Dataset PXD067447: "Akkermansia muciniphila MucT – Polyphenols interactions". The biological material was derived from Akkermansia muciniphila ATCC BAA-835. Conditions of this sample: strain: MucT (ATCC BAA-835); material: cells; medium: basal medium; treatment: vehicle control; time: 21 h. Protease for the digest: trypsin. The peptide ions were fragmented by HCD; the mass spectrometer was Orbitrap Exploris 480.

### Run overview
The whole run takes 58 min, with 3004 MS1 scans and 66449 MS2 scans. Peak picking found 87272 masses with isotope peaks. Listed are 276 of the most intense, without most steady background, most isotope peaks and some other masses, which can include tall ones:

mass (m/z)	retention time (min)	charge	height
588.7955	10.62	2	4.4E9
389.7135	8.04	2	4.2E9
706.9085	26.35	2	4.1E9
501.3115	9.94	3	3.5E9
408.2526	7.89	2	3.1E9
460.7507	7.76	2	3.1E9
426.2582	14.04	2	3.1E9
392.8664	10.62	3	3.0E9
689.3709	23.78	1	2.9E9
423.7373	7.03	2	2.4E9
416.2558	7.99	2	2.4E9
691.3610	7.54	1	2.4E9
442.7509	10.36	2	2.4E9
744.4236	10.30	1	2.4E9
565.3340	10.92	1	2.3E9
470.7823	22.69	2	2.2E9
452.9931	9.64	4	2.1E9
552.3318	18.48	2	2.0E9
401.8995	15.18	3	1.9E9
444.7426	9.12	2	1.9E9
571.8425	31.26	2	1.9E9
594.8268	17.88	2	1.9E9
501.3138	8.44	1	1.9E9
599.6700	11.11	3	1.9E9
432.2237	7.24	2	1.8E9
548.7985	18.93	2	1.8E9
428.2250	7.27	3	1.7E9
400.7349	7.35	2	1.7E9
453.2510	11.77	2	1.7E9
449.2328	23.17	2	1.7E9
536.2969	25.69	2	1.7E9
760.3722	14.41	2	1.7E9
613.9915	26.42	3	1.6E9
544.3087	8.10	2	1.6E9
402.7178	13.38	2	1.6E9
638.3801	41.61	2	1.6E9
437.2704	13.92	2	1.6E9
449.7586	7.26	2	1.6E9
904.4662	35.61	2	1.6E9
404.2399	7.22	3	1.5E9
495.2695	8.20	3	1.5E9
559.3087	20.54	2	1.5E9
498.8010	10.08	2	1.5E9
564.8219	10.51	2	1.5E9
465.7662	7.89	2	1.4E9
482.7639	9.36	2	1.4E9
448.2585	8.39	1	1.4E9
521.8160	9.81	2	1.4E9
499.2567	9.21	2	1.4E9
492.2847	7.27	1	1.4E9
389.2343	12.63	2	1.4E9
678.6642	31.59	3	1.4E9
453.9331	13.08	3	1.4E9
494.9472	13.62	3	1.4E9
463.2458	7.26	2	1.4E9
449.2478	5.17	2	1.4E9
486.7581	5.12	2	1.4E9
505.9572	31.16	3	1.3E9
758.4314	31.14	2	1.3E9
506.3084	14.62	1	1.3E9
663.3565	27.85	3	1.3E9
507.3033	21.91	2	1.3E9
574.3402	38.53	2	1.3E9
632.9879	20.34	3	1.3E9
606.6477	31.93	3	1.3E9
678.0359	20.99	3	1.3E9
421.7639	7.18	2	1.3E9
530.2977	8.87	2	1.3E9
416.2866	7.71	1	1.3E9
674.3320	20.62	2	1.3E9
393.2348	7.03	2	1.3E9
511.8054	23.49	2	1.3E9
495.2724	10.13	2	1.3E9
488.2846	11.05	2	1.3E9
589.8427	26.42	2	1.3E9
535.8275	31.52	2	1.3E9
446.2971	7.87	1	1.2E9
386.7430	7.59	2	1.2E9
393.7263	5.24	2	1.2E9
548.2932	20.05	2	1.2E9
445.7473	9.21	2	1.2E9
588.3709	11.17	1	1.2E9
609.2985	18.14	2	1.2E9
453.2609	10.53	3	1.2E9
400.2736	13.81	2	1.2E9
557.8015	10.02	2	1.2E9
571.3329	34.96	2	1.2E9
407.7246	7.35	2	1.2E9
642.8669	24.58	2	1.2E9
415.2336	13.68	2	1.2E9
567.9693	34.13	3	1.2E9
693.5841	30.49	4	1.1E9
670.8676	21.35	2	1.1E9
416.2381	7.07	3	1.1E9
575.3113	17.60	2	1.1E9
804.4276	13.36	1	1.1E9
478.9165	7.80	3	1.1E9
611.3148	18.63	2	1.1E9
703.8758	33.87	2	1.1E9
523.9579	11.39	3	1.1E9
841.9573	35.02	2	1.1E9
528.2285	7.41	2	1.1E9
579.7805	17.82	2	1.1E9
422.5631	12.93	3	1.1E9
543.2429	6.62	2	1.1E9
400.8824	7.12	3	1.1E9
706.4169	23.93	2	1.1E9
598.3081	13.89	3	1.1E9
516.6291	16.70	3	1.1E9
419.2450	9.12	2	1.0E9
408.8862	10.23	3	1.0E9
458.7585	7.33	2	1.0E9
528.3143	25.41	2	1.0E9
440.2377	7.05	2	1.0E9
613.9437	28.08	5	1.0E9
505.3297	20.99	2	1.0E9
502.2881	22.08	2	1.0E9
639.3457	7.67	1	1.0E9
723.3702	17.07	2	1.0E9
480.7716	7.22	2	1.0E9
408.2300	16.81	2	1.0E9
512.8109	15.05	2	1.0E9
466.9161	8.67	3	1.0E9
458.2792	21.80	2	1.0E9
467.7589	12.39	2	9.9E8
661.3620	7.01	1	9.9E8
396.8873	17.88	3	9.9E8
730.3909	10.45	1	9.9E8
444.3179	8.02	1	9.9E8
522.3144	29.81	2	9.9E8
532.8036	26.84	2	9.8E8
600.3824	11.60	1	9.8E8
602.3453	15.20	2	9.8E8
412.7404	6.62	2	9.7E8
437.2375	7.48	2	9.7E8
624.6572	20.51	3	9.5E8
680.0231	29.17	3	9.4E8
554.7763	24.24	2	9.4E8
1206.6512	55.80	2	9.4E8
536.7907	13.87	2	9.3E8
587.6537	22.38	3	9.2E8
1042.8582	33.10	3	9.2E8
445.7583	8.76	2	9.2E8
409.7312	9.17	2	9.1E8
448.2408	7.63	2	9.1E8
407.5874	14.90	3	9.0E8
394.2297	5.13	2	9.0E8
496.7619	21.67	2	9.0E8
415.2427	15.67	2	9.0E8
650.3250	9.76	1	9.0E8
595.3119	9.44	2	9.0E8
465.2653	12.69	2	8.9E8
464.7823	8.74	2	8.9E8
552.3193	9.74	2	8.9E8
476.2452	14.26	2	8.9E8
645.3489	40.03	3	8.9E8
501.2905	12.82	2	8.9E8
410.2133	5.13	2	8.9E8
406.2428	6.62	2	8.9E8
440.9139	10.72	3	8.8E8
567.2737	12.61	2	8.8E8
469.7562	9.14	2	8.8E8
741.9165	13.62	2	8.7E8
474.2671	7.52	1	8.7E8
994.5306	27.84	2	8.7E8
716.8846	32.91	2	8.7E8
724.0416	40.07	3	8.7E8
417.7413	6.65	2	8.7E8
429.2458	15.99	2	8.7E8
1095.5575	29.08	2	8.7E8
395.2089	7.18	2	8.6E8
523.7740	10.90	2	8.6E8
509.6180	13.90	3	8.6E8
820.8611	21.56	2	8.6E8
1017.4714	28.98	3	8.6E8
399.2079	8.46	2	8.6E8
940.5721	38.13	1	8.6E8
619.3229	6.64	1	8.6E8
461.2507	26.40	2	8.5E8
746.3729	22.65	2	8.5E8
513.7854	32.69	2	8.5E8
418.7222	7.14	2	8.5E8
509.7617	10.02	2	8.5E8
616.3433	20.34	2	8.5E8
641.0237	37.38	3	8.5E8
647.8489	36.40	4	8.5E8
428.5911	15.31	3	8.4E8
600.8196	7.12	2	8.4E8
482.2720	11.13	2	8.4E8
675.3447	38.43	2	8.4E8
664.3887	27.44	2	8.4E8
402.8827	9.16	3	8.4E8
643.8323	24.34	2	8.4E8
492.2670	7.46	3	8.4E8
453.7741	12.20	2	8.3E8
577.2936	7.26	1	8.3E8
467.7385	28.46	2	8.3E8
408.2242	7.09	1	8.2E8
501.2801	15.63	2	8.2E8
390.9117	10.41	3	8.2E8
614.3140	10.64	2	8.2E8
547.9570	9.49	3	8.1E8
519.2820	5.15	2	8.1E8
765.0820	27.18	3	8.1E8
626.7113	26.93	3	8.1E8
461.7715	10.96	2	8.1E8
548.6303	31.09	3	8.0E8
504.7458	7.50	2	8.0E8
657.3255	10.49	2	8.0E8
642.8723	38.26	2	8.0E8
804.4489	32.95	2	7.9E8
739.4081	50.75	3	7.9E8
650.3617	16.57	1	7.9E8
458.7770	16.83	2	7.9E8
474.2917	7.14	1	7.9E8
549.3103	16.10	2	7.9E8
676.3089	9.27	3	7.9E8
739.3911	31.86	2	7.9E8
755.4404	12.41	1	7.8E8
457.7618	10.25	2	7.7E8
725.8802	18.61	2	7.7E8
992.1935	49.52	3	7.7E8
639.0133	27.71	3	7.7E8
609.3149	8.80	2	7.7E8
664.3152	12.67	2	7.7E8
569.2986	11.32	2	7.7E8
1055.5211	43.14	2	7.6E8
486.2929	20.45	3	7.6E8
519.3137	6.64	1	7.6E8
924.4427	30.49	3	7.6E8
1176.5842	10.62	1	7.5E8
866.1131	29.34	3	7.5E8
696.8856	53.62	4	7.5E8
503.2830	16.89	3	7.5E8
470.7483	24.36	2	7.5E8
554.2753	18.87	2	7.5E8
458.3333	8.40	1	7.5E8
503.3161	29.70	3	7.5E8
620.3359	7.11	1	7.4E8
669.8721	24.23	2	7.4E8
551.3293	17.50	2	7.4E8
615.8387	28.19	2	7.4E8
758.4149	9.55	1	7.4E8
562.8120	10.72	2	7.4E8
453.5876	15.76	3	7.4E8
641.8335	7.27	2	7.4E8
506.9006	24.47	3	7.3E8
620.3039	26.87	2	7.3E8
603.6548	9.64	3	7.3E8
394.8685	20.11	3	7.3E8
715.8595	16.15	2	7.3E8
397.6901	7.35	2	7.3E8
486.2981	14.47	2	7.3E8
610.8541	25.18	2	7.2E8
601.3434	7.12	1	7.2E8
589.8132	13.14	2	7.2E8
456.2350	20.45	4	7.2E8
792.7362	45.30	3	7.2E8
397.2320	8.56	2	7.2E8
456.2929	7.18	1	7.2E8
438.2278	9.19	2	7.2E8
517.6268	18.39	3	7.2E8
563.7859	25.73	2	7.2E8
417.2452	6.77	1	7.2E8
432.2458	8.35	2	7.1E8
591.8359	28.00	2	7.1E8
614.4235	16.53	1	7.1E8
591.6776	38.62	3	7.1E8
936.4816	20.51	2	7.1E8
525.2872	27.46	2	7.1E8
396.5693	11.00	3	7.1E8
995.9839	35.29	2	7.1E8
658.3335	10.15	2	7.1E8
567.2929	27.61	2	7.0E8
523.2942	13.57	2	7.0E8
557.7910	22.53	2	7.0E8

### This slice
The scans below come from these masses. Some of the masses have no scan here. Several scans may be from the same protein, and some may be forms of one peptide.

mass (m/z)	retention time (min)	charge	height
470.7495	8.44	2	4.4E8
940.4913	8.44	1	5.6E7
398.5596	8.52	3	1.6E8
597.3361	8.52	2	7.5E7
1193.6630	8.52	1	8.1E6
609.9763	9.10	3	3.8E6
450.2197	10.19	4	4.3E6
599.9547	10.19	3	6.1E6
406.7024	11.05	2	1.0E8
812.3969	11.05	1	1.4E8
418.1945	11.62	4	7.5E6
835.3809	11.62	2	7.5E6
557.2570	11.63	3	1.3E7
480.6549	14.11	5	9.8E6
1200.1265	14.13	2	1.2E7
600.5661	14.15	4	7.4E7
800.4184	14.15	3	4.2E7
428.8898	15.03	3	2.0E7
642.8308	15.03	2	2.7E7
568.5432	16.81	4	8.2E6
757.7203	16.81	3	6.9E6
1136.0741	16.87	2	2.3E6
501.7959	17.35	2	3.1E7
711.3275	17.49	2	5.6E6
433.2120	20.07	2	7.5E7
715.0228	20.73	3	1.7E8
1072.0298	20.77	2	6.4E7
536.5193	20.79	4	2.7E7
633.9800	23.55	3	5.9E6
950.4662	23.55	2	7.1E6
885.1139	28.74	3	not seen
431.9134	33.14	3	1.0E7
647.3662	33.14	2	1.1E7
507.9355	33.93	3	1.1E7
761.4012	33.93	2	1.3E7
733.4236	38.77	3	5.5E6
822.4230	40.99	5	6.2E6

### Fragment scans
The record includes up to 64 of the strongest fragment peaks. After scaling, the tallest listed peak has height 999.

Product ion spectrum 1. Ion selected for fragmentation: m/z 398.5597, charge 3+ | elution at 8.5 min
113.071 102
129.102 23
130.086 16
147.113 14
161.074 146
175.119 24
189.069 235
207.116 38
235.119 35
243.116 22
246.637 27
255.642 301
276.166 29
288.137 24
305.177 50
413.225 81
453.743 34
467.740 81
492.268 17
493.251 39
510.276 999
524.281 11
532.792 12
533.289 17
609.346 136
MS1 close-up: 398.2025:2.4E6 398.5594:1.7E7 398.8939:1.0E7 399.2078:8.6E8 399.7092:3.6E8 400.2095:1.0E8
Suggested sequence: LYRDRTEIK
Estimated confidence: 90%
Source protein: Lipoprotein (Amuc_0700, B2UQ02)
Assignments:
* 129.10 = y1-18
* 130.09 = y1-17
* 147.11 = y1
* 467.74 = b7^2+
* 524.28 = b8^2+
Likely also present: GMVPHTR, charge 2, m/z 399.21; its peaks: y1 175.12, b2 189.07, y2 276.17, b3 288.14, y3 413.23, y4 510.28, y5 609.35

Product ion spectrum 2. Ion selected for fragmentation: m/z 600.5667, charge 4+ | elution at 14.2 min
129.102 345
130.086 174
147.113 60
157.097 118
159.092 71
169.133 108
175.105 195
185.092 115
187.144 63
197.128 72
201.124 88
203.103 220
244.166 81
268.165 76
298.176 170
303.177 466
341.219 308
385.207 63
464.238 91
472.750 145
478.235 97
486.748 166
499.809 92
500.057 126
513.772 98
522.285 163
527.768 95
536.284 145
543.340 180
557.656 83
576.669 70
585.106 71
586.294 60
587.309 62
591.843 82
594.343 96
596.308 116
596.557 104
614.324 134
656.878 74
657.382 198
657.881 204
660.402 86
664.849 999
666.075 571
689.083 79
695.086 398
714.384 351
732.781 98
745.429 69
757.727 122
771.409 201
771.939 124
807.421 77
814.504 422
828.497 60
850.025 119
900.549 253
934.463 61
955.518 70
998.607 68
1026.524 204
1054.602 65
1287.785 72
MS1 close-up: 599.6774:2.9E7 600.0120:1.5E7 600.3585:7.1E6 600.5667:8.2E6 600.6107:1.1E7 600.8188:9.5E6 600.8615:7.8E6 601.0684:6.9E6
Suggested sequence: KKDKDGNWVTSVRPTTPADQR
Estimated confidence: 90%
Source protein: Lipoprotein (Amuc_0700, B2UQ02)
Assignments:
* 129.10 = b2^2+
* 159.09 = imm(W)
* 303.18 = y2
* 478.24 = b8-17^2+
* 486.75 = b8^2+
* 527.77 = b9-17^2+
* 536.28 = b9^2+
* 586.29 = y5
* 596.31 = precursor-17^4+
* 596.56 = precursor-17^4+ isotope
* 614.32 = y11^2+
* 664.85 = y12^2+
* 714.38 = y13^2+
* 757.73 = y20^3+
* 807.42 = y14^2+

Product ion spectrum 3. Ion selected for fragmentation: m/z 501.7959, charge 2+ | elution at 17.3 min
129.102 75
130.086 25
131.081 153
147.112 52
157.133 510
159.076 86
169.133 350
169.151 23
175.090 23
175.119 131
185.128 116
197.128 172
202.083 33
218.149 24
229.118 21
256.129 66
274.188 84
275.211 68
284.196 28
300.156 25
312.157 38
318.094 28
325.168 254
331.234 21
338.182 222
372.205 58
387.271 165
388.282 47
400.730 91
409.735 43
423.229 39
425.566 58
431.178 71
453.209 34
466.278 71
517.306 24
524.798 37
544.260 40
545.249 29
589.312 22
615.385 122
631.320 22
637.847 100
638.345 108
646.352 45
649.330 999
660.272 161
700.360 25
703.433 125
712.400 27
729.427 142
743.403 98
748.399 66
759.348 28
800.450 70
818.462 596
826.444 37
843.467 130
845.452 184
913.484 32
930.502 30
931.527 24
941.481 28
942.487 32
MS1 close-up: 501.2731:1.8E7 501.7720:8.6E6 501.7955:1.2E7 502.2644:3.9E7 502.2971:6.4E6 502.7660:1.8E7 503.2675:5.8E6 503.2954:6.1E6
Suggested sequence: AIDSDLLKK
Estimated confidence: 95%
Source protein: Glutamyl aminopeptidase (Amuc_1103, B2UR44)
Assignments:
* 129.10 = y1-18
* 130.09 = y1-17
* 147.11 = y1
* 157.13 = a2
* 185.13 = b2
* 275.21 = y2
* 300.16 = b3
* 318.09 = internal DSD
* 400.73 = y7-18^2+
* 409.74 = y7^2+
* 431.18 = internal IDSD
* 466.28 = y8^2+
* 703.43 = y6
* 800.45 = y7-18
* 818.46 = y7
Likely also present: ASNNDLLVR, charge 2, m/z 501.27; its peaks: b2 159.08, y1 175.12, y2 274.19, y3 387.27, y5 615.39, y6 729.43, y7 843.47, y8 930.50

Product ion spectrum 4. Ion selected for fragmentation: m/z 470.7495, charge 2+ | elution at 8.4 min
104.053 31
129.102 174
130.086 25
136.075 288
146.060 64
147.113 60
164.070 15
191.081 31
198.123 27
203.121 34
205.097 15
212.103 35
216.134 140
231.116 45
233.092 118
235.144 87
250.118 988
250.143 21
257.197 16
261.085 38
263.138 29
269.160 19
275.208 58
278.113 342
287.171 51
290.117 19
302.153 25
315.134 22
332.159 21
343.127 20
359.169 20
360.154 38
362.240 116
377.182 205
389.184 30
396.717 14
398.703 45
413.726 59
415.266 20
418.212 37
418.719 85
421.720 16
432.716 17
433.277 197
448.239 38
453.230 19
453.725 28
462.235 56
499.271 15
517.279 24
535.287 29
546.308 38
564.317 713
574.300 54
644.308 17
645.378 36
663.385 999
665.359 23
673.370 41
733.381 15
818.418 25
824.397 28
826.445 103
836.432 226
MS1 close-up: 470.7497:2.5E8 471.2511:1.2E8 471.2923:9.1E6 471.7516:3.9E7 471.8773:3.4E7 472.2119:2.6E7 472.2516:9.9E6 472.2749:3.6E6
Suggested sequence: NYVMASKK
Estimated confidence: 99%
Source protein: Lipoprotein (Amuc_0700, B2UQ02)
Assignments:
* 104.05 = imm(M)
* 129.10 = y1-18
* 130.09 = y1-17
* 136.08 = imm(Y)
* 147.11 = y1
* 198.12 = internal SK-18
* 203.12 = internal VM-28
* 216.13 = internal SK
* 231.12 = internal VM
* 235.14 = internal YV-28
* 250.12 = a2
* 257.20 = y2-18
* 261.09 = b2-17
* 263.14 = internal YV
* 269.16 = internal ASK-18
* 275.21 = y2
* 278.11 = b2
* 287.17 = internal ASK
* 290.12 = internal MAS
* 302.15 = internal VMA
* 359.17 = b3-18
* 360.15 = b3-17
* 362.24 = y3
* 377.18 = b3
* 389.18 = b7-17^2+
* 413.73 = y7^2+
* 415.27 = y4-18
* 418.21 = internal MASK
* 433.28 = y4
* 462.24 = precursor-17^2+
* 546.31 = y5-18
* 564.32 = y5
* 645.38 = y6-18
* 663.39 = y6
* 826.45 = y7

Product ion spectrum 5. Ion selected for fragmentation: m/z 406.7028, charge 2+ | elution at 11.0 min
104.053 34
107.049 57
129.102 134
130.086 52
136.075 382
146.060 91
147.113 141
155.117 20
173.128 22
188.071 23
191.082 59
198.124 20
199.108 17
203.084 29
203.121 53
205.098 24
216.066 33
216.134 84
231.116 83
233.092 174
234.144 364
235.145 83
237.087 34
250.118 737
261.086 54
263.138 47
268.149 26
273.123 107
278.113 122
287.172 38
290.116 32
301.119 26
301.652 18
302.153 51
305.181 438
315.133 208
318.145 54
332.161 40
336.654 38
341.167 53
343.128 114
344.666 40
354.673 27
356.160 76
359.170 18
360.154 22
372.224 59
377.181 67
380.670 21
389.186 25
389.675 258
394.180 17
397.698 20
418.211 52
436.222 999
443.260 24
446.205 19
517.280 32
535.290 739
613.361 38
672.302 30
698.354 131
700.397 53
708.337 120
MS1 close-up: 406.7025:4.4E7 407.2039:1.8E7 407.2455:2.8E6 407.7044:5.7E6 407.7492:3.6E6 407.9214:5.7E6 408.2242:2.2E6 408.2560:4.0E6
Against scan 4, the neutral mass is about 128.09 Da lighter. The peaks in common include that scan's b2, b3 and y1. Shifted by that mass: scan 4's y3 to 234.14 (y2 here), y4 to 305.18 (y3 here), y5 to 436.22 (y4 here), y6 to 535.29 (y5 here), y7 to 698.35 (y6 here).
Suggested sequence: NYVMASK
Estimated confidence: 99%
Source protein: Lipoprotein (Amuc_0700, B2UQ02)
Assignments:
* 104.05 = imm(M)
* 129.10 = y1-18
* 130.09 = y1-17
* 136.08 = imm(Y)
* 147.11 = y1
* 203.08 = internal MA
* 203.12 = internal VM-28
* 216.13 = y2-18
* 231.12 = internal VM
* 234.14 = y2
* 235.15 = internal YV-28
* 250.12 = a2
* 261.09 = b2-17
* 263.14 = internal YV
* 268.15 = y5^2+
* 278.11 = b2
* 287.17 = y3-18
* 290.12 = internal MAS
* 302.15 = internal VMA
* 305.18 = y3
* 341.17 = y6-17^2+
* 359.17 = b3-18
* 360.15 = b3-17
* 377.18 = b3
* 389.19 = internal VMAS
* 394.18 = internal YVM
* 397.70 = precursor-18^2+
* 418.21 = y4-18
* 436.22 = y4
* 517.28 = y5-18
* 535.29 = y5
* 698.35 = y6
Likely also present: LSGIAPQK, charge 2, m/z 407.24; its peaks: y3 372.22, y4 443.26, y6 613.36, y7 700.40

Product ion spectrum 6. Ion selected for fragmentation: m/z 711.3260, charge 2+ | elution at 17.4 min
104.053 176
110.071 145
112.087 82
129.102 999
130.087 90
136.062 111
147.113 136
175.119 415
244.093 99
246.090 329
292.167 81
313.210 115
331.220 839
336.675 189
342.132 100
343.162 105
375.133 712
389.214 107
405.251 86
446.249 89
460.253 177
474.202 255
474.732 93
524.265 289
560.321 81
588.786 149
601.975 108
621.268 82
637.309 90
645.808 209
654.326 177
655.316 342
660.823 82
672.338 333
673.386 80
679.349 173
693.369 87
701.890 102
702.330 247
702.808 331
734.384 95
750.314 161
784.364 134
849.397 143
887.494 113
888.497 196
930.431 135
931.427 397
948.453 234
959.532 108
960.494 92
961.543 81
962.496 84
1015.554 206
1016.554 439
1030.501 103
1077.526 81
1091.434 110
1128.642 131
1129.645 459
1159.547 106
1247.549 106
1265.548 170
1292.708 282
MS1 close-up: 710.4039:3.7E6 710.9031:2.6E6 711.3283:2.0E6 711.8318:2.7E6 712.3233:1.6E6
Suggested sequence: MNEVFEPEDRR
Estimated confidence: 99%
Source protein: Hydrogenase expression/formation protein HypD (Amuc_1401, B2UKV2)
Assignments:
* 104.05 = imm(M)
* 112.09 = imm(R-17)
* 175.12 = y1
* 244.09 = internal NE
* 246.09 = b2
* 313.21 = y2-18
* 331.22 = y2
* 336.68 = y5^2+
* 342.13 = internal PED
* 343.16 = internal NEV
* 375.13 = b3
* 446.25 = y3
* 474.20 = b4
* 474.73 = y7^2+
* 524.27 = y8^2+
* 588.79 = y9^2+
* 621.27 = b5
* 645.81 = y10^2+
* 654.33 = y5-18
* 655.32 = y5-17
* 672.34 = y5
* 702.81 = precursor-17^2+
* 750.31 = b6
* 784.36 = y6-17
* 931.43 = y7-17
* 948.45 = y7
* 1030.50 = y8-17
* 1091.43 = b9
* 1159.55 = y9-17
Likely also present: KYLGASQLVAGGGAK, charge 2, m/z 710.40; its peaks: y1 147.11, b2 292.17, y5 389.21, b3 405.25, y6 460.25, y10 887.49, y12 1015.55, y13 1128.64

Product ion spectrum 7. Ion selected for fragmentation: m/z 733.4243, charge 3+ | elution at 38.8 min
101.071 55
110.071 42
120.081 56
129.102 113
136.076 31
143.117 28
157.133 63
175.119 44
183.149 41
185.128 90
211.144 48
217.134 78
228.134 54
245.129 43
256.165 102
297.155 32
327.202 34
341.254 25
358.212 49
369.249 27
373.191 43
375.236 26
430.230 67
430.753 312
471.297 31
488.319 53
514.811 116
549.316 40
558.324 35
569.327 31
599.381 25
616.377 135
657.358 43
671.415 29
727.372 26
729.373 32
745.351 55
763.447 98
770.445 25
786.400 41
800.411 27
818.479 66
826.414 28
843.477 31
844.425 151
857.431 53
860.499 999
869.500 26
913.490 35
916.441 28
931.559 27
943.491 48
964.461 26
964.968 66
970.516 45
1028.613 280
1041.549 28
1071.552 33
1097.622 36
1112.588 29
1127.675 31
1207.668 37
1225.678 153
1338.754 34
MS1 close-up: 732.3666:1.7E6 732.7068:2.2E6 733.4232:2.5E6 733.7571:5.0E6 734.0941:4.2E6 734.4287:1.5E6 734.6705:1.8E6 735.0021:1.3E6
Suggested sequence: LAALAEKTALDAGIPFQLTVR
Estimated confidence: 99%
Source protein: Glutamyl aminopeptidase (Amuc_1103, B2UR44)
Assignments:
* 101.07 = imm(Q)
* 120.08 = imm(F)
* 157.13 = a2
* 175.12 = y1
* 183.15 = internal IP-28
* 185.13 = b2
* 211.14 = internal IP
* 217.13 = internal PF-28
* 245.13 = internal PF
* 256.17 = b3
* 327.20 = internal AALA
* 341.25 = a4
* 358.21 = y3-17
* 369.25 = b4
* 375.24 = y3
* 430.23 = internal AEKT
* 430.75 = y7^2+
* 471.30 = y4-17
* 488.32 = y4
* 549.32 = b11^2+
* 569.33 = b6
* 616.38 = y5
* 763.45 = y6
* 843.48 = y7-17
* 860.50 = y7
* 869.50 = b9
* 1097.62 = b11
* 1207.67 = b13-18
* 1225.68 = b13
* 1338.75 = b14

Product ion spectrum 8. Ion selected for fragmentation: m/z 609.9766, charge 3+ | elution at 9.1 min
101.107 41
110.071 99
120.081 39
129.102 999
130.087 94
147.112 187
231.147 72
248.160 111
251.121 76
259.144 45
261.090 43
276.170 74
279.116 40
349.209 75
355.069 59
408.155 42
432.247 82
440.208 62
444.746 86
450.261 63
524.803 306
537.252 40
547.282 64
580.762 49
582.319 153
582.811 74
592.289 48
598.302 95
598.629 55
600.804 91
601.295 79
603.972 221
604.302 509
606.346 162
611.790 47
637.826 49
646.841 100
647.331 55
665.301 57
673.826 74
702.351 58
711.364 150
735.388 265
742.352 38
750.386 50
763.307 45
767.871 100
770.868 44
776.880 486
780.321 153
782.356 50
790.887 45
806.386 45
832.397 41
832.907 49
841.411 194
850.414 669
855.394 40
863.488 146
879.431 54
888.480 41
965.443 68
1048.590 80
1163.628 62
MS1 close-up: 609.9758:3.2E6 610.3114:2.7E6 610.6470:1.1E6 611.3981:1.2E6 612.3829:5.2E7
Suggested sequence: GRPGADEASGC(pam)LAGQVLR
Estimated confidence: 25%
Other contenders: another sequence or form (75%)
Source protein: Hydrogenase expression/formation protein HypD (Amuc_1401, B2UKV2), if the peptide is right
Assignments:
* 537.25 = b6-17
* 603.97 = precursor-18^3+
* 604.30 = precursor-17^3+
* 637.83 = y12^2+
* 665.30 = b7-18
* 770.87 = b16^2+

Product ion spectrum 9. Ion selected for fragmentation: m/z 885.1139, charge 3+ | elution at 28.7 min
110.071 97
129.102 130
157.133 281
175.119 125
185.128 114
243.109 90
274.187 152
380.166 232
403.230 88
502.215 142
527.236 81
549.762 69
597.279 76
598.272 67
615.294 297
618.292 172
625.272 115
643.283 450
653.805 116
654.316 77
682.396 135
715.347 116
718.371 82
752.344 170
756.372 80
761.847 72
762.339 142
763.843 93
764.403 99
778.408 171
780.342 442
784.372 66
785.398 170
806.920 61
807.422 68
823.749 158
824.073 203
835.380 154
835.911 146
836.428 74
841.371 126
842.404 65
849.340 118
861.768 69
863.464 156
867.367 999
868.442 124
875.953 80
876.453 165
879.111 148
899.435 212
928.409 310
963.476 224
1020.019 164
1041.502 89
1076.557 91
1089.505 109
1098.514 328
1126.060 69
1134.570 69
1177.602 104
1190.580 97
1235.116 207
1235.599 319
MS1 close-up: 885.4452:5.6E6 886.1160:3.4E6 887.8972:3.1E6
Suggested sequence: AIDSDLLKKFSEAHGISGHEDEVR
Estimated confidence: 99%
Source protein: Glutamyl aminopeptidase (Amuc_1103, B2UR44)
Assignments:
* 110.07 = imm(H)
* 157.13 = a2
* 175.12 = y1
* 185.13 = b2
* 274.19 = y2
* 403.23 = y3
* 502.22 = b5
* 549.76 = y10^2+
* 597.28 = b6-18
* 615.29 = b6
* 618.29 = y11^2+
* 653.81 = y12^2+
* 761.85 = y14^2+
* 778.41 = b14^2+
* 785.40 = y21^3+
* 806.92 = b15^2+
* 807.42 = b15^2+ isotope
* 835.38 = y15^2+
* 841.37 = y7
* 863.46 = b16^2+
* 879.11 = precursor-18^3+
* 899.44 = y16^2+
* 928.41 = y8
* 963.48 = y17^2+
* 1020.02 = y18^2+
* 1041.50 = y9
* 1076.56 = y19^2+
* 1098.51 = y10
* 1126.06 = b21^2+
* 1177.60 = y21^2+
* 1190.58 = b22^2+
* 1235.12 = y22^2+

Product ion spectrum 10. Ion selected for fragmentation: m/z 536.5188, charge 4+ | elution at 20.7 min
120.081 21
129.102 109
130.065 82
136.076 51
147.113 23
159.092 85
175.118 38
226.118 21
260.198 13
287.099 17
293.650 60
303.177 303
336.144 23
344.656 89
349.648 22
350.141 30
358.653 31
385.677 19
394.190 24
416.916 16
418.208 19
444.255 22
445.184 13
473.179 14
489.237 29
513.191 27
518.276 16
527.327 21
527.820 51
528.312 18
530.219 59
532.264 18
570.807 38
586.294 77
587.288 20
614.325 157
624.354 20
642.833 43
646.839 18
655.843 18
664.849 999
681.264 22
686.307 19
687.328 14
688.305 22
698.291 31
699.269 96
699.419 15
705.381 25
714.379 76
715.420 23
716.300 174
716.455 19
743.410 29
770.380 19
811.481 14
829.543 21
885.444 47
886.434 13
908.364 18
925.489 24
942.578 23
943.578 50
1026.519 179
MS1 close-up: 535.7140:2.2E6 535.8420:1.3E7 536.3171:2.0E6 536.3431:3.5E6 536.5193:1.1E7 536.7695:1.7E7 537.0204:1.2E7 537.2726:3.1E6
Compared with scan 2, the neutral mass is about 256.19 Da lighter. Recurring here: scan 2's y2, y5, y11^2+, y12^2+ and y13^2+. Moved by the same mass, divided by the ion's charge: scan 2's b8^2+ to 358.65 (b6^2+ here).
Suggested sequence: DKDGNWVTSVRPTTPADQR
Estimated confidence: 99%
Source protein: Lipoprotein (Amuc_0700, B2UQ02)
Assignments:
* 159.09 = imm(W)
* 175.12 = y1
* 226.12 = b2-18
* 287.10 = internal DGN
* 293.65 = y5^2+
* 303.18 = y2
* 349.65 = b6-18^2+
* 350.14 = b6-17^2+
* 358.65 = b6^2+
* 418.21 = y3
* 444.26 = internal TSVR
* 473.18 = internal DGNW
* 489.24 = y4
* 513.19 = b5-17
* 530.22 = b5
* 532.26 = precursor-17^4+
* 570.81 = y10^2+
* 586.29 = y5
* 614.33 = y11^2+
* 655.84 = y12-18^2+
* 664.85 = y12^2+
* 688.31 = a6
* 698.29 = b6-18
* 699.27 = b6-17
* 705.38 = y13-18^2+
* 714.38 = y13^2+
* 716.30 = b6
* 770.38 = y7-18
* 885.44 = y8

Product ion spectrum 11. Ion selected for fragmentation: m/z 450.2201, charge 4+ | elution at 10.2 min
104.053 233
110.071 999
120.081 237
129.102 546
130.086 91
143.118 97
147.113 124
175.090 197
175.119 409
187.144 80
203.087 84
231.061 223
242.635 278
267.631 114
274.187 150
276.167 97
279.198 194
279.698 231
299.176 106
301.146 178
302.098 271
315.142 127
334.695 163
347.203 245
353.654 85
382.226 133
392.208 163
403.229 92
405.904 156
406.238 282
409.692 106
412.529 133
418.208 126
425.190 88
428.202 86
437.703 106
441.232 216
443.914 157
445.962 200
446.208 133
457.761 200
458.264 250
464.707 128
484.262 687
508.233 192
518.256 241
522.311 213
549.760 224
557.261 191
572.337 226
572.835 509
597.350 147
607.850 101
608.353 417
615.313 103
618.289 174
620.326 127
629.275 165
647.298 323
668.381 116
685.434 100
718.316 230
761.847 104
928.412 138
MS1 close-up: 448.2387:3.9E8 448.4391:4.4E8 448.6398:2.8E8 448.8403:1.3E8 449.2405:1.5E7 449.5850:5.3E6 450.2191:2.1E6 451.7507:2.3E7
Compared with scan 9, this peptide measures about 855.47 Da lighter. Recurring here: that scan's y1, y2, y3, y8, y10^2+, y11^2+ and y14^2+.
Suggested sequence: KFSEAHGISGHEDEVR
Estimated confidence: 99%
Source protein: Glutamyl aminopeptidase (Amuc_1103, B2UR44)
Assignments:
* 110.07 = imm(H)
* 120.08 = imm(F)
* 175.12 = y1
* 274.19 = y2
* 276.17 = b2
* 403.23 = y3
* 412.53 = y11^3+
* 445.96 = precursor-17^4+
* 446.21 = precursor-17^4+ isotope
* 464.71 = y8^2+
* 508.23 = y14^3+
* 518.26 = y4
* 549.76 = y10^2+
* 557.26 = y15^3+
* 618.29 = y11^2+
* 647.30 = y5
* 761.85 = y14^2+
* 928.41 = y8

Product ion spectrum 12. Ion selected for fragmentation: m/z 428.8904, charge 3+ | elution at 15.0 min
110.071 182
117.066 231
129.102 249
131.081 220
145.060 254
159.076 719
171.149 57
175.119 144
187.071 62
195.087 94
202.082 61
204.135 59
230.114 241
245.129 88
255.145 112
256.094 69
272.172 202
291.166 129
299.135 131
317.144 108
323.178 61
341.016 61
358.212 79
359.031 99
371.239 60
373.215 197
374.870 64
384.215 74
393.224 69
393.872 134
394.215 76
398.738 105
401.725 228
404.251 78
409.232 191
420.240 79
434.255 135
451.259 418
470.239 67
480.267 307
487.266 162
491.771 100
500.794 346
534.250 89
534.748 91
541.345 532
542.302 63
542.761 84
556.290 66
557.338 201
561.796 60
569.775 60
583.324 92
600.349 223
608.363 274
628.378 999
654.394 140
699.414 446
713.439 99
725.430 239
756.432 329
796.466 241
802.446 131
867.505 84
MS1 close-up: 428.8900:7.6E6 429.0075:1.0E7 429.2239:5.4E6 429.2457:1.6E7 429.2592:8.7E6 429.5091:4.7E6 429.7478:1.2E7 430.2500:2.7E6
Suggested sequence: SGGTDAAALHLSGK
Estimated confidence: 99%
Source protein: Glutamyl aminopeptidase (Amuc_1103, B2UR44)
Assignments:
* 110.07 = imm(H)
* 117.07 = a2
* 129.10 = y1-18
* 145.06 = b2
* 202.08 = b3
* 204.14 = y2
* 291.17 = y3
* 398.74 = y8^2+
* 404.25 = y4
* 434.26 = y9^2+
* 491.77 = y10^2+
* 561.80 = y12-18^2+
* 569.78 = b13^2+
* 654.39 = y6
* 725.43 = y7
* 796.47 = y8
* 867.51 = y9
Likely also present: TGASLGVPR, charge 2, m/z 429.25; its peaks: b2 159.08, y1 175.12, b3 230.11, y2 272.17, b4 317.14, y3 371.24, y5 541.35, y6 628.38, y7 699.41, y8 756.43

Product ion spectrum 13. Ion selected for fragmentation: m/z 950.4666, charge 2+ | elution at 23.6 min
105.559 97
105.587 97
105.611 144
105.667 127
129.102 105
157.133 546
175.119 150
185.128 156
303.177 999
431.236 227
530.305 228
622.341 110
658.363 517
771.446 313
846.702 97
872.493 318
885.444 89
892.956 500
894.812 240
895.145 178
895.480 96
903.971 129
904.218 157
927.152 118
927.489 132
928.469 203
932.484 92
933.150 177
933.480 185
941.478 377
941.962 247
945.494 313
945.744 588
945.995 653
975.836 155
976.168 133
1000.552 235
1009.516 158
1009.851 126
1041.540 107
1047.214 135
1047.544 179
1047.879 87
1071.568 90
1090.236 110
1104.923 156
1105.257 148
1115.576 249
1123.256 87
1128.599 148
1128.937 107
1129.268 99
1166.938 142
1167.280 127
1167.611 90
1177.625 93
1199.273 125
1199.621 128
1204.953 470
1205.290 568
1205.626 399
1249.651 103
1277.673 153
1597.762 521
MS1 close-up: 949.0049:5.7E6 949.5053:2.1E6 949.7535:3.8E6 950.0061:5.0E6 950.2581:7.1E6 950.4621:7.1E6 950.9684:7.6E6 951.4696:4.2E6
Relative to scan 10, this peptide measures about 243.13 Da lighter. Recurring here: that scan's y1, y2 and y8.
Suggested sequence: DGNWVTSVRPTTPADQR
Estimated confidence: 90%
Source protein: Lipoprotein (Amuc_0700, B2UQ02)
Assignments:
* 175.12 = y1
* 303.18 = y2
* 885.44 = y8
* 892.96 = y16^2+
* 941.96 = precursor-17^2+
* 1041.54 = y9
* 1597.76 = b15

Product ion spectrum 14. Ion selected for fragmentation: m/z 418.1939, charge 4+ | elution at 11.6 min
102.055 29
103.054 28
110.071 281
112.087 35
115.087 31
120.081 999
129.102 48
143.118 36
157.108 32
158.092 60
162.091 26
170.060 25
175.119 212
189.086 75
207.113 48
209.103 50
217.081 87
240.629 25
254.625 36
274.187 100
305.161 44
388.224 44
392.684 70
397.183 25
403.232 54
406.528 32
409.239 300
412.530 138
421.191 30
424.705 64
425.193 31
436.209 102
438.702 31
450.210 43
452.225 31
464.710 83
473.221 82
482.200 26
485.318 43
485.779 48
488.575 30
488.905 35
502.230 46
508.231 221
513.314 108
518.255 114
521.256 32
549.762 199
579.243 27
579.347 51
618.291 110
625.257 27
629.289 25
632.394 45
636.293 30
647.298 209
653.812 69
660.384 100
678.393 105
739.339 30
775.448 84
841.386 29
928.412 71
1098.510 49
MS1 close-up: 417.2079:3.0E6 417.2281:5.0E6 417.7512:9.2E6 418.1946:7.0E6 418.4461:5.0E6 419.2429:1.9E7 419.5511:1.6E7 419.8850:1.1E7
Compared with scan 11, the neutral mass is about 128.10 Da lighter. Recurring here: scan 11's y4, y5, y8, y8^2+, y10^2+, y11^2+, y11^3+ and y14^3+.
Suggested sequence: FSEAHGISGHEDEVR
Estimated confidence: 99%
Source protein: Glutamyl aminopeptidase (Amuc_1103, B2UR44)
Assignments:
* 102.06 = imm(E)
* 110.07 = imm(H)
* 112.09 = imm(R-17)
* 120.08 = imm(F)
* 157.11 = y1-18
* 158.09 = y1-17
* 175.12 = y1
* 189.09 = internal SE-28
* 207.11 = a2
* 209.10 = internal AH
* 217.08 = internal SE
* 274.19 = y2
* 392.68 = y6^2+
* 403.23 = y3
* 412.53 = y11^3+
* 421.19 = y7^2+
* 436.21 = y12^3+
* 464.71 = y8^2+
* 508.23 = y14^3+
* 518.26 = y4
* 521.26 = y9^2+
* 549.76 = y10^2+
* 618.29 = y11^2+
* 625.26 = b12-18^2+
* 629.29 = y5-18
* 647.30 = y5
* 653.81 = y12^2+
* 841.39 = y7
* 928.41 = y8
* 1098.51 = y10

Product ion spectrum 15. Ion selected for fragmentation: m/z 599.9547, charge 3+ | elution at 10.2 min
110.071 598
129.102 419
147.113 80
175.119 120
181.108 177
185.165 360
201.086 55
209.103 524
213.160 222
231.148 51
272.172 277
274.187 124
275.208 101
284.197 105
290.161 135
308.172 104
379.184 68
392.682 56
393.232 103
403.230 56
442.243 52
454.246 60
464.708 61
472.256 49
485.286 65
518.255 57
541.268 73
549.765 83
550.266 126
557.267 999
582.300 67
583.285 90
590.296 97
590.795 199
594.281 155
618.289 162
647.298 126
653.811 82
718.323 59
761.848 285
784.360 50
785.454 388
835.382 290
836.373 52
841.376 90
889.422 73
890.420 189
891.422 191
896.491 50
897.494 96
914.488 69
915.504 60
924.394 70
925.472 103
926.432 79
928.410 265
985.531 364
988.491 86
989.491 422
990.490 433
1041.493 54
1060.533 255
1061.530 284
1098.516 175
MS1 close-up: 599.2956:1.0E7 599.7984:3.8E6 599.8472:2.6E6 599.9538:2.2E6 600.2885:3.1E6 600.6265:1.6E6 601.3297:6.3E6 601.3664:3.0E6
Same neutral mass as scan 11, in a different charge state and at about the same time. The peaks in common include that scan's y3, y4, y5, y8, y8^2+, y10^2+, y11^2+ and y14^2+.
Suggested sequence: KFSEAHGISGHEDEVR
Estimated confidence: 99%
Source protein: Glutamyl aminopeptidase (Amuc_1103, B2UR44)
Assignments:
* 110.07 = imm(H)
* 175.12 = y1
* 274.19 = y2
* 308.17 = internal HGI
* 379.18 = b7^2+
* 392.68 = y6^2+
* 403.23 = y3
* 464.71 = y8^2+
* 518.26 = y4
* 549.77 = y10^2+
* 594.28 = precursor-17^3+
* 618.29 = y11^2+
* 647.30 = y5
* 653.81 = y12^2+
* 718.32 = y13^2+
* 761.85 = y14^2+
* 784.36 = y6
* 835.38 = y15^2+
* 841.38 = y7
* 928.41 = y8
* 1041.49 = y9
* 1098.52 = y10

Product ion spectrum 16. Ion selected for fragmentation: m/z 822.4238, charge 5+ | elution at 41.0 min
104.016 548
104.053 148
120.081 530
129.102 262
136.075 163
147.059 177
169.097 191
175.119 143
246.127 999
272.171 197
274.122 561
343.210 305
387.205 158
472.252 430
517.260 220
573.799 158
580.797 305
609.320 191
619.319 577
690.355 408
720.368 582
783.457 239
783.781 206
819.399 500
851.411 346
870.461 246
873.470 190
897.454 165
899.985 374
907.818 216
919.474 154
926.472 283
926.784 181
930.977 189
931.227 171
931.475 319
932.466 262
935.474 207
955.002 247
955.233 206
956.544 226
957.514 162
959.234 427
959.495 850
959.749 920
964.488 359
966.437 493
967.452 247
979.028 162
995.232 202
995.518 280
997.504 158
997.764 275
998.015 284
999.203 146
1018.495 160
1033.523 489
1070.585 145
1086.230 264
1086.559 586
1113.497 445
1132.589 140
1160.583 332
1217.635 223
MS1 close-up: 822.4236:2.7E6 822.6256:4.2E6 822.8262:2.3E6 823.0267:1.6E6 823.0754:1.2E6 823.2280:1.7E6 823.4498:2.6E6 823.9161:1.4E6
Suggested sequence: no peptide assigned

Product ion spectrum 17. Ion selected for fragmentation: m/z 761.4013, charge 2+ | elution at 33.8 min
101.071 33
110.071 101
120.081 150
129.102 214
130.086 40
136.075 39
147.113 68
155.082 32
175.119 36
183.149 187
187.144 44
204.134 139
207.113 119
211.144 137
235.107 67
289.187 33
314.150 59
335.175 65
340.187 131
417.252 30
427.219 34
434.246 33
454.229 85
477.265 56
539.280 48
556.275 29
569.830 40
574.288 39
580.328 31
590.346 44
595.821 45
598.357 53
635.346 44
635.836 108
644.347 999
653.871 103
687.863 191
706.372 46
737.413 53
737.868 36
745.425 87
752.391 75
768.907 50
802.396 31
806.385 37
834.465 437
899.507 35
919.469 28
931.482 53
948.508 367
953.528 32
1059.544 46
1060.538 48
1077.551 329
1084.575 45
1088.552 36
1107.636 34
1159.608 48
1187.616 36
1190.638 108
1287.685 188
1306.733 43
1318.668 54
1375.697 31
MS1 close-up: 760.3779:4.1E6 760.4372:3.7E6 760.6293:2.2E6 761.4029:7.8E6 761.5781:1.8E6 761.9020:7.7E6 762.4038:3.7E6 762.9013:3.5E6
Suggested sequence: FSPLENPFRVMGK
Estimated confidence: 99%
Source protein: Glutamyl aminopeptidase (Amuc_1103, B2UR44)
Assignments:
* 120.08 = imm(F)
* 129.10 = y1-18
* 130.09 = y1-17
* 147.11 = y1
* 183.15 = internal PL-28
* 204.13 = y2
* 207.11 = a2
* 211.14 = internal PL
* 235.11 = b2
* 314.15 = b3-18
* 335.18 = y3
* 340.19 = internal PLE
* 427.22 = internal SPLE
* 434.25 = y4
* 454.23 = internal PLEN
* 539.28 = y9^2+
* 556.28 = b5-18
* 574.29 = b5
* 590.35 = y5
* 595.82 = y10^2+
* 635.35 = y11-18^2+
* 635.84 = y11-17^2+
* 644.35 = y11^2+
* 687.86 = y12^2+
* 737.41 = y6
* 752.39 = precursor-18^2+
* 834.47 = y7
* 931.48 = y8-17
* 948.51 = y8
* 1059.54 = y9-18
* 1077.55 = y9
* 1088.55 = b9
* 1187.62 = b10
* 1190.64 = y10
* 1287.69 = y11
* 1318.67 = b11

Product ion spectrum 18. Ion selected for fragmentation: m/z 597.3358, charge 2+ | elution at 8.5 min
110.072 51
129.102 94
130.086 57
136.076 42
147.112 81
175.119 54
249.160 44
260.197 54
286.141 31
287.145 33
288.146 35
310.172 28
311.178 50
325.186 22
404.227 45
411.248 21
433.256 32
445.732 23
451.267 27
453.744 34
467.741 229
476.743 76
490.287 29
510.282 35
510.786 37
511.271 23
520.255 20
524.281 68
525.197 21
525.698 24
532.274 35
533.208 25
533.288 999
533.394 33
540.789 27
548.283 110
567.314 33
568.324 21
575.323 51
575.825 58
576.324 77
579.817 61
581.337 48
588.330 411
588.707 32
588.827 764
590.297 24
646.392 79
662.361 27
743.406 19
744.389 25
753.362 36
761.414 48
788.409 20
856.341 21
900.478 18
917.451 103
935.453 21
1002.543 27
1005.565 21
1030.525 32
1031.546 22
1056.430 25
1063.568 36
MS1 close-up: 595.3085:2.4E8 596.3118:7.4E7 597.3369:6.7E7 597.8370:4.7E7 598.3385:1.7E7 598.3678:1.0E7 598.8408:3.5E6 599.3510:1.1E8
The same neutral mass as scan 1, at another charge and at about the same time. Shared peaks include scan 1's b7^2+, b8^2+ and y1.
Suggested sequence: LYRDRTEIK
Estimated confidence: 99%
Source protein: Lipoprotein (Amuc_0700, B2UQ02)
Assignments:
* 129.10 = y1-18
* 130.09 = y1-17
* 136.08 = imm(Y)
* 147.11 = y1
* 249.16 = a2
* 260.20 = y2
* 433.26 = b3
* 467.74 = b7^2+
* 490.29 = y4
* 524.28 = b8^2+
* 532.27 = y8-17^2+
* 540.79 = y8^2+
* 548.28 = b4
* 588.33 = precursor-18^2+
* 588.83 = precursor-17^2+
* 646.39 = y5
* 743.41 = y6-18
* 744.39 = y6-17
* 761.41 = y6
* 788.41 = b6-17
* 917.45 = b7-17
* 1030.53 = b8-17

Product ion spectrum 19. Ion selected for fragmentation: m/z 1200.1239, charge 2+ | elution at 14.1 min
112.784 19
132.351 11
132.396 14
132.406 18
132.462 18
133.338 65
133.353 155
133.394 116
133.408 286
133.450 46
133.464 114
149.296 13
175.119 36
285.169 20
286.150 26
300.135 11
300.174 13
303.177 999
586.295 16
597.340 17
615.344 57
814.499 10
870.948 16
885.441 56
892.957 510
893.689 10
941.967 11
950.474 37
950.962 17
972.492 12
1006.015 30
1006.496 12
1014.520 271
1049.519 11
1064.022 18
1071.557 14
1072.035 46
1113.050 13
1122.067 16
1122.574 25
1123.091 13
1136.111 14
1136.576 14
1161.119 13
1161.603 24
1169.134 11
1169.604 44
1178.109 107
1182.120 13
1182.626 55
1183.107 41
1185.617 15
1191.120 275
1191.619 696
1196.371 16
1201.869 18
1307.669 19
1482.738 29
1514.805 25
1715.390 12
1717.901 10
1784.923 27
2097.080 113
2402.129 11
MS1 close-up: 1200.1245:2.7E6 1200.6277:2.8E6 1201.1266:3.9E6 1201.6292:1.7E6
Against scan 10, the neutral mass is about 256.19 Da heavier. Shared peaks include scan 10's y1, y2, y5 and y8. Shifted by that mass: scan 10's b6 to 972.49 (b8 here).
Suggested sequence: KKDKDGNWVTSVRPTTPADQR
Estimated confidence: 99%
Source protein: Lipoprotein (Amuc_0700, B2UQ02)
Assignments:
* 175.12 = y1
* 285.17 = y2-18
* 286.15 = y2-17
* 303.18 = y2
* 586.30 = y5
* 597.34 = b5-18
* 615.34 = b5
* 885.44 = y8
* 892.96 = y16^2+
* 941.97 = y17-17^2+
* 950.47 = y17^2+
* 972.49 = b8
* 1006.02 = y18-17^2+
* 1014.52 = y18^2+
* 1071.56 = b9
* 1072.04 = y19^2+
* 1191.12 = precursor-18^2+
* 1191.62 = precursor-17^2+
* 1514.81 = b13
* 1784.92 = y16
* 2097.08 = b19

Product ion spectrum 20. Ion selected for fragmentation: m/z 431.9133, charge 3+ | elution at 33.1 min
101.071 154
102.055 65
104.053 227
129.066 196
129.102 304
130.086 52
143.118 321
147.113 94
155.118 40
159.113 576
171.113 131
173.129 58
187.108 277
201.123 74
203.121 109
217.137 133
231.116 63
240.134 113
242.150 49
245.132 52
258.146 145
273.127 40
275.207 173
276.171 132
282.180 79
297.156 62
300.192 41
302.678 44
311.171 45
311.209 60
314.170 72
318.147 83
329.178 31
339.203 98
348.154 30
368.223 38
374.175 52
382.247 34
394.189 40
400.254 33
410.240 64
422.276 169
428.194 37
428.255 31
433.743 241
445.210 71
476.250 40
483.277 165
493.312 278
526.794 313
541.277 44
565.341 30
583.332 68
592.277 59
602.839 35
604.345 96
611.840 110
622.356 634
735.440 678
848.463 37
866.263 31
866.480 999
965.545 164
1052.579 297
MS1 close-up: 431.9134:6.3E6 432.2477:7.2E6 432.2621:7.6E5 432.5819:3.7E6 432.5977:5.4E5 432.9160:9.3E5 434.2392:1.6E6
Suggested sequence: AGLSVMIEAFKK
Estimated confidence: 99%
Source protein: Glutamyl aminopeptidase (Amuc_1103, B2UR44)
Assignments:
* 101.07 = a2
* 102.06 = imm(E)
* 104.05 = imm(M)
* 129.07 = b2
* 129.10 = y1-18
* 130.09 = y1-17
* 143.12 = internal GL-28
* 147.11 = y1
* 159.11 = internal SV-28
* 171.11 = internal GL
* 173.13 = internal LS-28
* 187.11 = internal SV
* 201.12 = internal LS
* 203.12 = internal VM-28
* 217.14 = internal MI-28
* 231.12 = internal VM
* 240.13 = internal GLS-18
* 242.15 = b3
* 245.13 = internal MI
* 258.15 = internal GLS
* 275.21 = y2
* 276.17 = internal FK
* 282.18 = internal LSV-18
* 300.19 = internal LSV
* 302.68 = y5-18^2+
* 311.17 = b4-18
* 314.17 = internal IEA
* 318.15 = internal SVM
* 329.18 = b4
* 348.15 = internal EAF
* 368.22 = y6^2+
* 374.18 = internal MIE
* 410.24 = b5-18
* 422.28 = y3
* 433.74 = y7^2+
* 445.21 = internal MIEA
* 476.25 = internal EAFK
* 483.28 = y8^2+
* 493.31 = y4
* 526.79 = y9^2+
* 541.28 = b6-18
* 583.33 = y10^2+
* 602.84 = y11-18^2+
* 604.35 = y5-18
* 611.84 = y11^2+
* 622.36 = y5
* 735.44 = y6
* 848.46 = y7-18
* 866.48 = y7
* 965.55 = y8
* 1052.58 = y9

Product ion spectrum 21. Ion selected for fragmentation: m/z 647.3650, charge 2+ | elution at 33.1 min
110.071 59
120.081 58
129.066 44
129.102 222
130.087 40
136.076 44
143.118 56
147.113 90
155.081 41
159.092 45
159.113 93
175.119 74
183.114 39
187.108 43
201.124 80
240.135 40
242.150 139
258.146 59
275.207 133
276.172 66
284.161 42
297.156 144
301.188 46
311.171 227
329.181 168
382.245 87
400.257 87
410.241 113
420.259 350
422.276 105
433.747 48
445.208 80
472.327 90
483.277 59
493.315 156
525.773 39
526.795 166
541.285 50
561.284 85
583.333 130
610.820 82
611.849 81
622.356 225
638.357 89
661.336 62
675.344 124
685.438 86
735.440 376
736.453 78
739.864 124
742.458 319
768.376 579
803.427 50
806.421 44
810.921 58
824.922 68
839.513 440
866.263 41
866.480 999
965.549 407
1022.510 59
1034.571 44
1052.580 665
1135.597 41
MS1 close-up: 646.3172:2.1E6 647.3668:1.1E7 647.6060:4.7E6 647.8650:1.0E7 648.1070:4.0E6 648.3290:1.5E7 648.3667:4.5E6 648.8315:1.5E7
The same neutral mass as scan 20, in a different charge state and at about the same time. Shared peaks include that scan's y7, y7^2+, y8, y8^2+, y9, y9^2+, y10^2+ and y11^2+.
Suggested sequence: AGLSVMIEAFKK
Estimated confidence: 99%
Source protein: Glutamyl aminopeptidase (Amuc_1103, B2UR44)
Assignments:
* 120.08 = imm(F)
* 129.07 = b2
* 129.10 = y1-18
* 130.09 = y1-17
* 147.11 = y1
* 159.11 = internal SV-28
* 183.11 = internal LS-18
* 187.11 = internal SV
* 201.12 = internal LS
* 240.14 = internal GLS-18
* 242.15 = b3
* 258.15 = internal GLS
* 275.21 = y2
* 276.17 = internal FK
* 301.19 = a4
* 311.17 = b4-18
* 329.18 = b4
* 410.24 = b5-18
* 422.28 = y3
* 433.75 = y7^2+
* 483.28 = y8^2+
* 493.32 = y4
* 526.80 = y9^2+
* 541.29 = b6-18
* 583.33 = y10^2+
* 611.85 = y11^2+
* 622.36 = y5
* 638.36 = precursor-18^2+
* 735.44 = y6
* 866.48 = y7
* 965.55 = y8
* 1034.57 = y9-18
* 1052.58 = y9

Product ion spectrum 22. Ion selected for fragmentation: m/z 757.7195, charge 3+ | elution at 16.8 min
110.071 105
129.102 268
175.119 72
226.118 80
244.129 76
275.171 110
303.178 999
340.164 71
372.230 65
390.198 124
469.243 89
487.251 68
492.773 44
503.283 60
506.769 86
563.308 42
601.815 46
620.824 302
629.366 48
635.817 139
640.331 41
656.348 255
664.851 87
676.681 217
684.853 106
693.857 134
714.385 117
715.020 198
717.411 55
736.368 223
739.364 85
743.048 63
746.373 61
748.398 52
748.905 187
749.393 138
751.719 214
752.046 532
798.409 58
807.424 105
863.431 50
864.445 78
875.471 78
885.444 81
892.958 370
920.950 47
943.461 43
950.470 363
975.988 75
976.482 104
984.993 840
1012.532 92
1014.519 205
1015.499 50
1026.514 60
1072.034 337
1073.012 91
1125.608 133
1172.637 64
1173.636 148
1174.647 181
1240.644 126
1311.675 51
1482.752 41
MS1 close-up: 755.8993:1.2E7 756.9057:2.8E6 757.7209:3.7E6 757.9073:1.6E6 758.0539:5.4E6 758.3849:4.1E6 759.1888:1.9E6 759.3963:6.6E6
Relative to scan 10, this peptide measures about 128.09 Da heavier. Shared peaks include that scan's y1, y2, y8, y12^2+ and y13^2+.
Suggested sequence: KDKDGNWVTSVRPTTPADQR
Estimated confidence: 99%
Source protein: Lipoprotein (Amuc_0700, B2UQ02)
Assignments:
* 175.12 = y1
* 226.12 = b2-18
* 244.13 = b2
* 303.18 = y2
* 469.24 = b4-18
* 487.25 = b4
* 664.85 = y12^2+
* 676.68 = y18^3+
* 684.85 = b12-18^2+
* 693.86 = b12^2+
* 714.39 = y13^2+
* 715.02 = y19^3+
* 751.72 = precursor-18^3+
* 752.05 = precursor-17^3+
* 807.42 = y14^2+
* 864.45 = y15^2+
* 885.44 = y8
* 892.96 = y16^2+
* 943.46 = b8
* 950.47 = y17^2+
* 975.99 = b18-18^2+
* 976.48 = b18-17^2+
* 984.99 = b18^2+
* 1014.52 = y18^2+
* 1072.03 = y19^2+
* 1311.68 = y12-17

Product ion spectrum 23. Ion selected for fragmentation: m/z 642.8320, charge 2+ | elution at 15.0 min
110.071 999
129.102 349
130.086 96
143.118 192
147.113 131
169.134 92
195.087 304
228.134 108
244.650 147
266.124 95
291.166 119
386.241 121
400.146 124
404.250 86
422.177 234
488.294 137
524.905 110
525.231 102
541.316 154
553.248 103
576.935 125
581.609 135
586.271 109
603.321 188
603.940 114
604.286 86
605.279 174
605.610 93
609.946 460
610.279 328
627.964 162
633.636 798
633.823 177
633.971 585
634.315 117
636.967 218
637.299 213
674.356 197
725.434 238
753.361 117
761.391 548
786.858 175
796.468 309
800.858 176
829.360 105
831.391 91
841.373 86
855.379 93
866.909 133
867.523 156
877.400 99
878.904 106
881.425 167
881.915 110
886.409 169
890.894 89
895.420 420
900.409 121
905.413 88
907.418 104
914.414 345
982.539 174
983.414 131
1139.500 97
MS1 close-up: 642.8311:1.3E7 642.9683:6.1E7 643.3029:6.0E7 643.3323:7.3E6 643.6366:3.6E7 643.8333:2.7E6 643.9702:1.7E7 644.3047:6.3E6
The same neutral mass as scan 12, in a different charge state and at about the same time. Recurring here: scan 12's y3, y4, y7 and y8.
Suggested sequence: SGGTDAAALHLSGK
Estimated confidence: 99%
Source protein: Glutamyl aminopeptidase (Amuc_1103, B2UR44)
Assignments:
* 110.07 = imm(H)
* 129.10 = y1-18
* 130.09 = y1-17
* 147.11 = y1
* 291.17 = y3
* 386.24 = y4-18
* 400.15 = b5-18
* 404.25 = y4
* 541.32 = y5
* 633.82 = precursor-18^2+
* 634.32 = precursor-17^2+
* 725.43 = y7
* 796.47 = y8
* 881.43 = b10
* 982.54 = y10

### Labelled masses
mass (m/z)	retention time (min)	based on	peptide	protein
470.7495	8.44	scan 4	NYVMASKK	Lipoprotein (B2UQ02)
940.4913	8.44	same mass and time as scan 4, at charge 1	NYVMASKK	Lipoprotein (B2UQ02)
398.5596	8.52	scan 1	LYRDRTEIK	Lipoprotein (B2UQ02)
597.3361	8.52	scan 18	LYRDRTEIK	Lipoprotein (B2UQ02)
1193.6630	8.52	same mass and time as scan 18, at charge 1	LYRDRTEIK	Lipoprotein (B2UQ02)
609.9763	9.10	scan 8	GRPGADEASGC(pam)LAGQVLR (only a guess)	Hydrogenase expression/formation protein HypD (B2UKV2), if the peptide is right
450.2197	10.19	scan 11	KFSEAHGISGHEDEVR	Glutamyl aminopeptidase (B2UR44)
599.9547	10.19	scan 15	KFSEAHGISGHEDEVR	Glutamyl aminopeptidase (B2UR44)
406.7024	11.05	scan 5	NYVMASK	Lipoprotein (B2UQ02)
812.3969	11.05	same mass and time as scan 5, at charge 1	NYVMASK	Lipoprotein (B2UQ02)
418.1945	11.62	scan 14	FSEAHGISGHEDEVR	Glutamyl aminopeptidase (B2UR44)
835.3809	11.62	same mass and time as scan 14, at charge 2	FSEAHGISGHEDEVR	Glutamyl aminopeptidase (B2UR44)
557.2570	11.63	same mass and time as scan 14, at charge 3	FSEAHGISGHEDEVR	Glutamyl aminopeptidase (B2UR44)
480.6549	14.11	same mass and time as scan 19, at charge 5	KKDKDGNWVTSVRPTTPADQR	Lipoprotein (B2UQ02)
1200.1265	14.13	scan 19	KKDKDGNWVTSVRPTTPADQR	Lipoprotein (B2UQ02)
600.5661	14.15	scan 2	KKDKDGNWVTSVRPTTPADQR	Lipoprotein (B2UQ02)
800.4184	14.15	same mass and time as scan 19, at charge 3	KKDKDGNWVTSVRPTTPADQR	Lipoprotein (B2UQ02)
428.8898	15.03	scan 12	SGGTDAAALHLSGK	Glutamyl aminopeptidase (B2UR44)
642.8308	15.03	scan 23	SGGTDAAALHLSGK	Glutamyl aminopeptidase (B2UR44)
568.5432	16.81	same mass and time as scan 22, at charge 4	KDKDGNWVTSVRPTTPADQR	Lipoprotein (B2UQ02)
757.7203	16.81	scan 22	KDKDGNWVTSVRPTTPADQR	Lipoprotein (B2UQ02)
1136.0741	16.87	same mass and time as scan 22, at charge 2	KDKDGNWVTSVRPTTPADQR	Lipoprotein (B2UQ02)
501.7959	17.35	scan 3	AIDSDLLKK	Glutamyl aminopeptidase (B2UR44)
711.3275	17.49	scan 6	MNEVFEPEDRR	Hydrogenase expression/formation protein HypD (B2UKV2)
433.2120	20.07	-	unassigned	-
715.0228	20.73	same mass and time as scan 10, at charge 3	DKDGNWVTSVRPTTPADQR	Lipoprotein (B2UQ02)
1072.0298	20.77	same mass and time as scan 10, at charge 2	DKDGNWVTSVRPTTPADQR	Lipoprotein (B2UQ02)
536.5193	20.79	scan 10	DKDGNWVTSVRPTTPADQR	Lipoprotein (B2UQ02)
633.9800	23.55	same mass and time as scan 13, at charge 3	DGNWVTSVRPTTPADQR	Lipoprotein (B2UQ02)
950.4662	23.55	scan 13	DGNWVTSVRPTTPADQR	Lipoprotein (B2UQ02)
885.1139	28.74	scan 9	AIDSDLLKKFSEAHGISGHEDEVR	Glutamyl aminopeptidase (B2UR44)
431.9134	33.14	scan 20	AGLSVMIEAFKK	Glutamyl aminopeptidase (B2UR44)
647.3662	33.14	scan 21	AGLSVMIEAFKK	Glutamyl aminopeptidase (B2UR44)
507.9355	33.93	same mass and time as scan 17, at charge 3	FSPLENPFRVMGK	Glutamyl aminopeptidase (B2UR44)
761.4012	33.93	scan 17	FSPLENPFRVMGK	Glutamyl aminopeptidase (B2UR44)
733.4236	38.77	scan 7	LAALAEKTALDAGIPFQLTVR	Glutamyl aminopeptidase (B2UR44)
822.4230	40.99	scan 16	unassigned	-

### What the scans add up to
- Scans 1, 2, 4, 5, 10, 13, 18, 19 and 22: 7 peptides of Lipoprotein (Amuc_0700, B2UQ02). These scans cover residues 98-127 and 130-137 of its 139 residues.
- Scans 3, 7, 9, 11, 12, 14, 15, 17, 20, 21 and 23: 8 peptides of Glutamyl aminopeptidase (Amuc_1103, B2UR44). These scans cover residues 2-25, 163-175, 181-192, 271-291 and 293-306 of its 359 residues.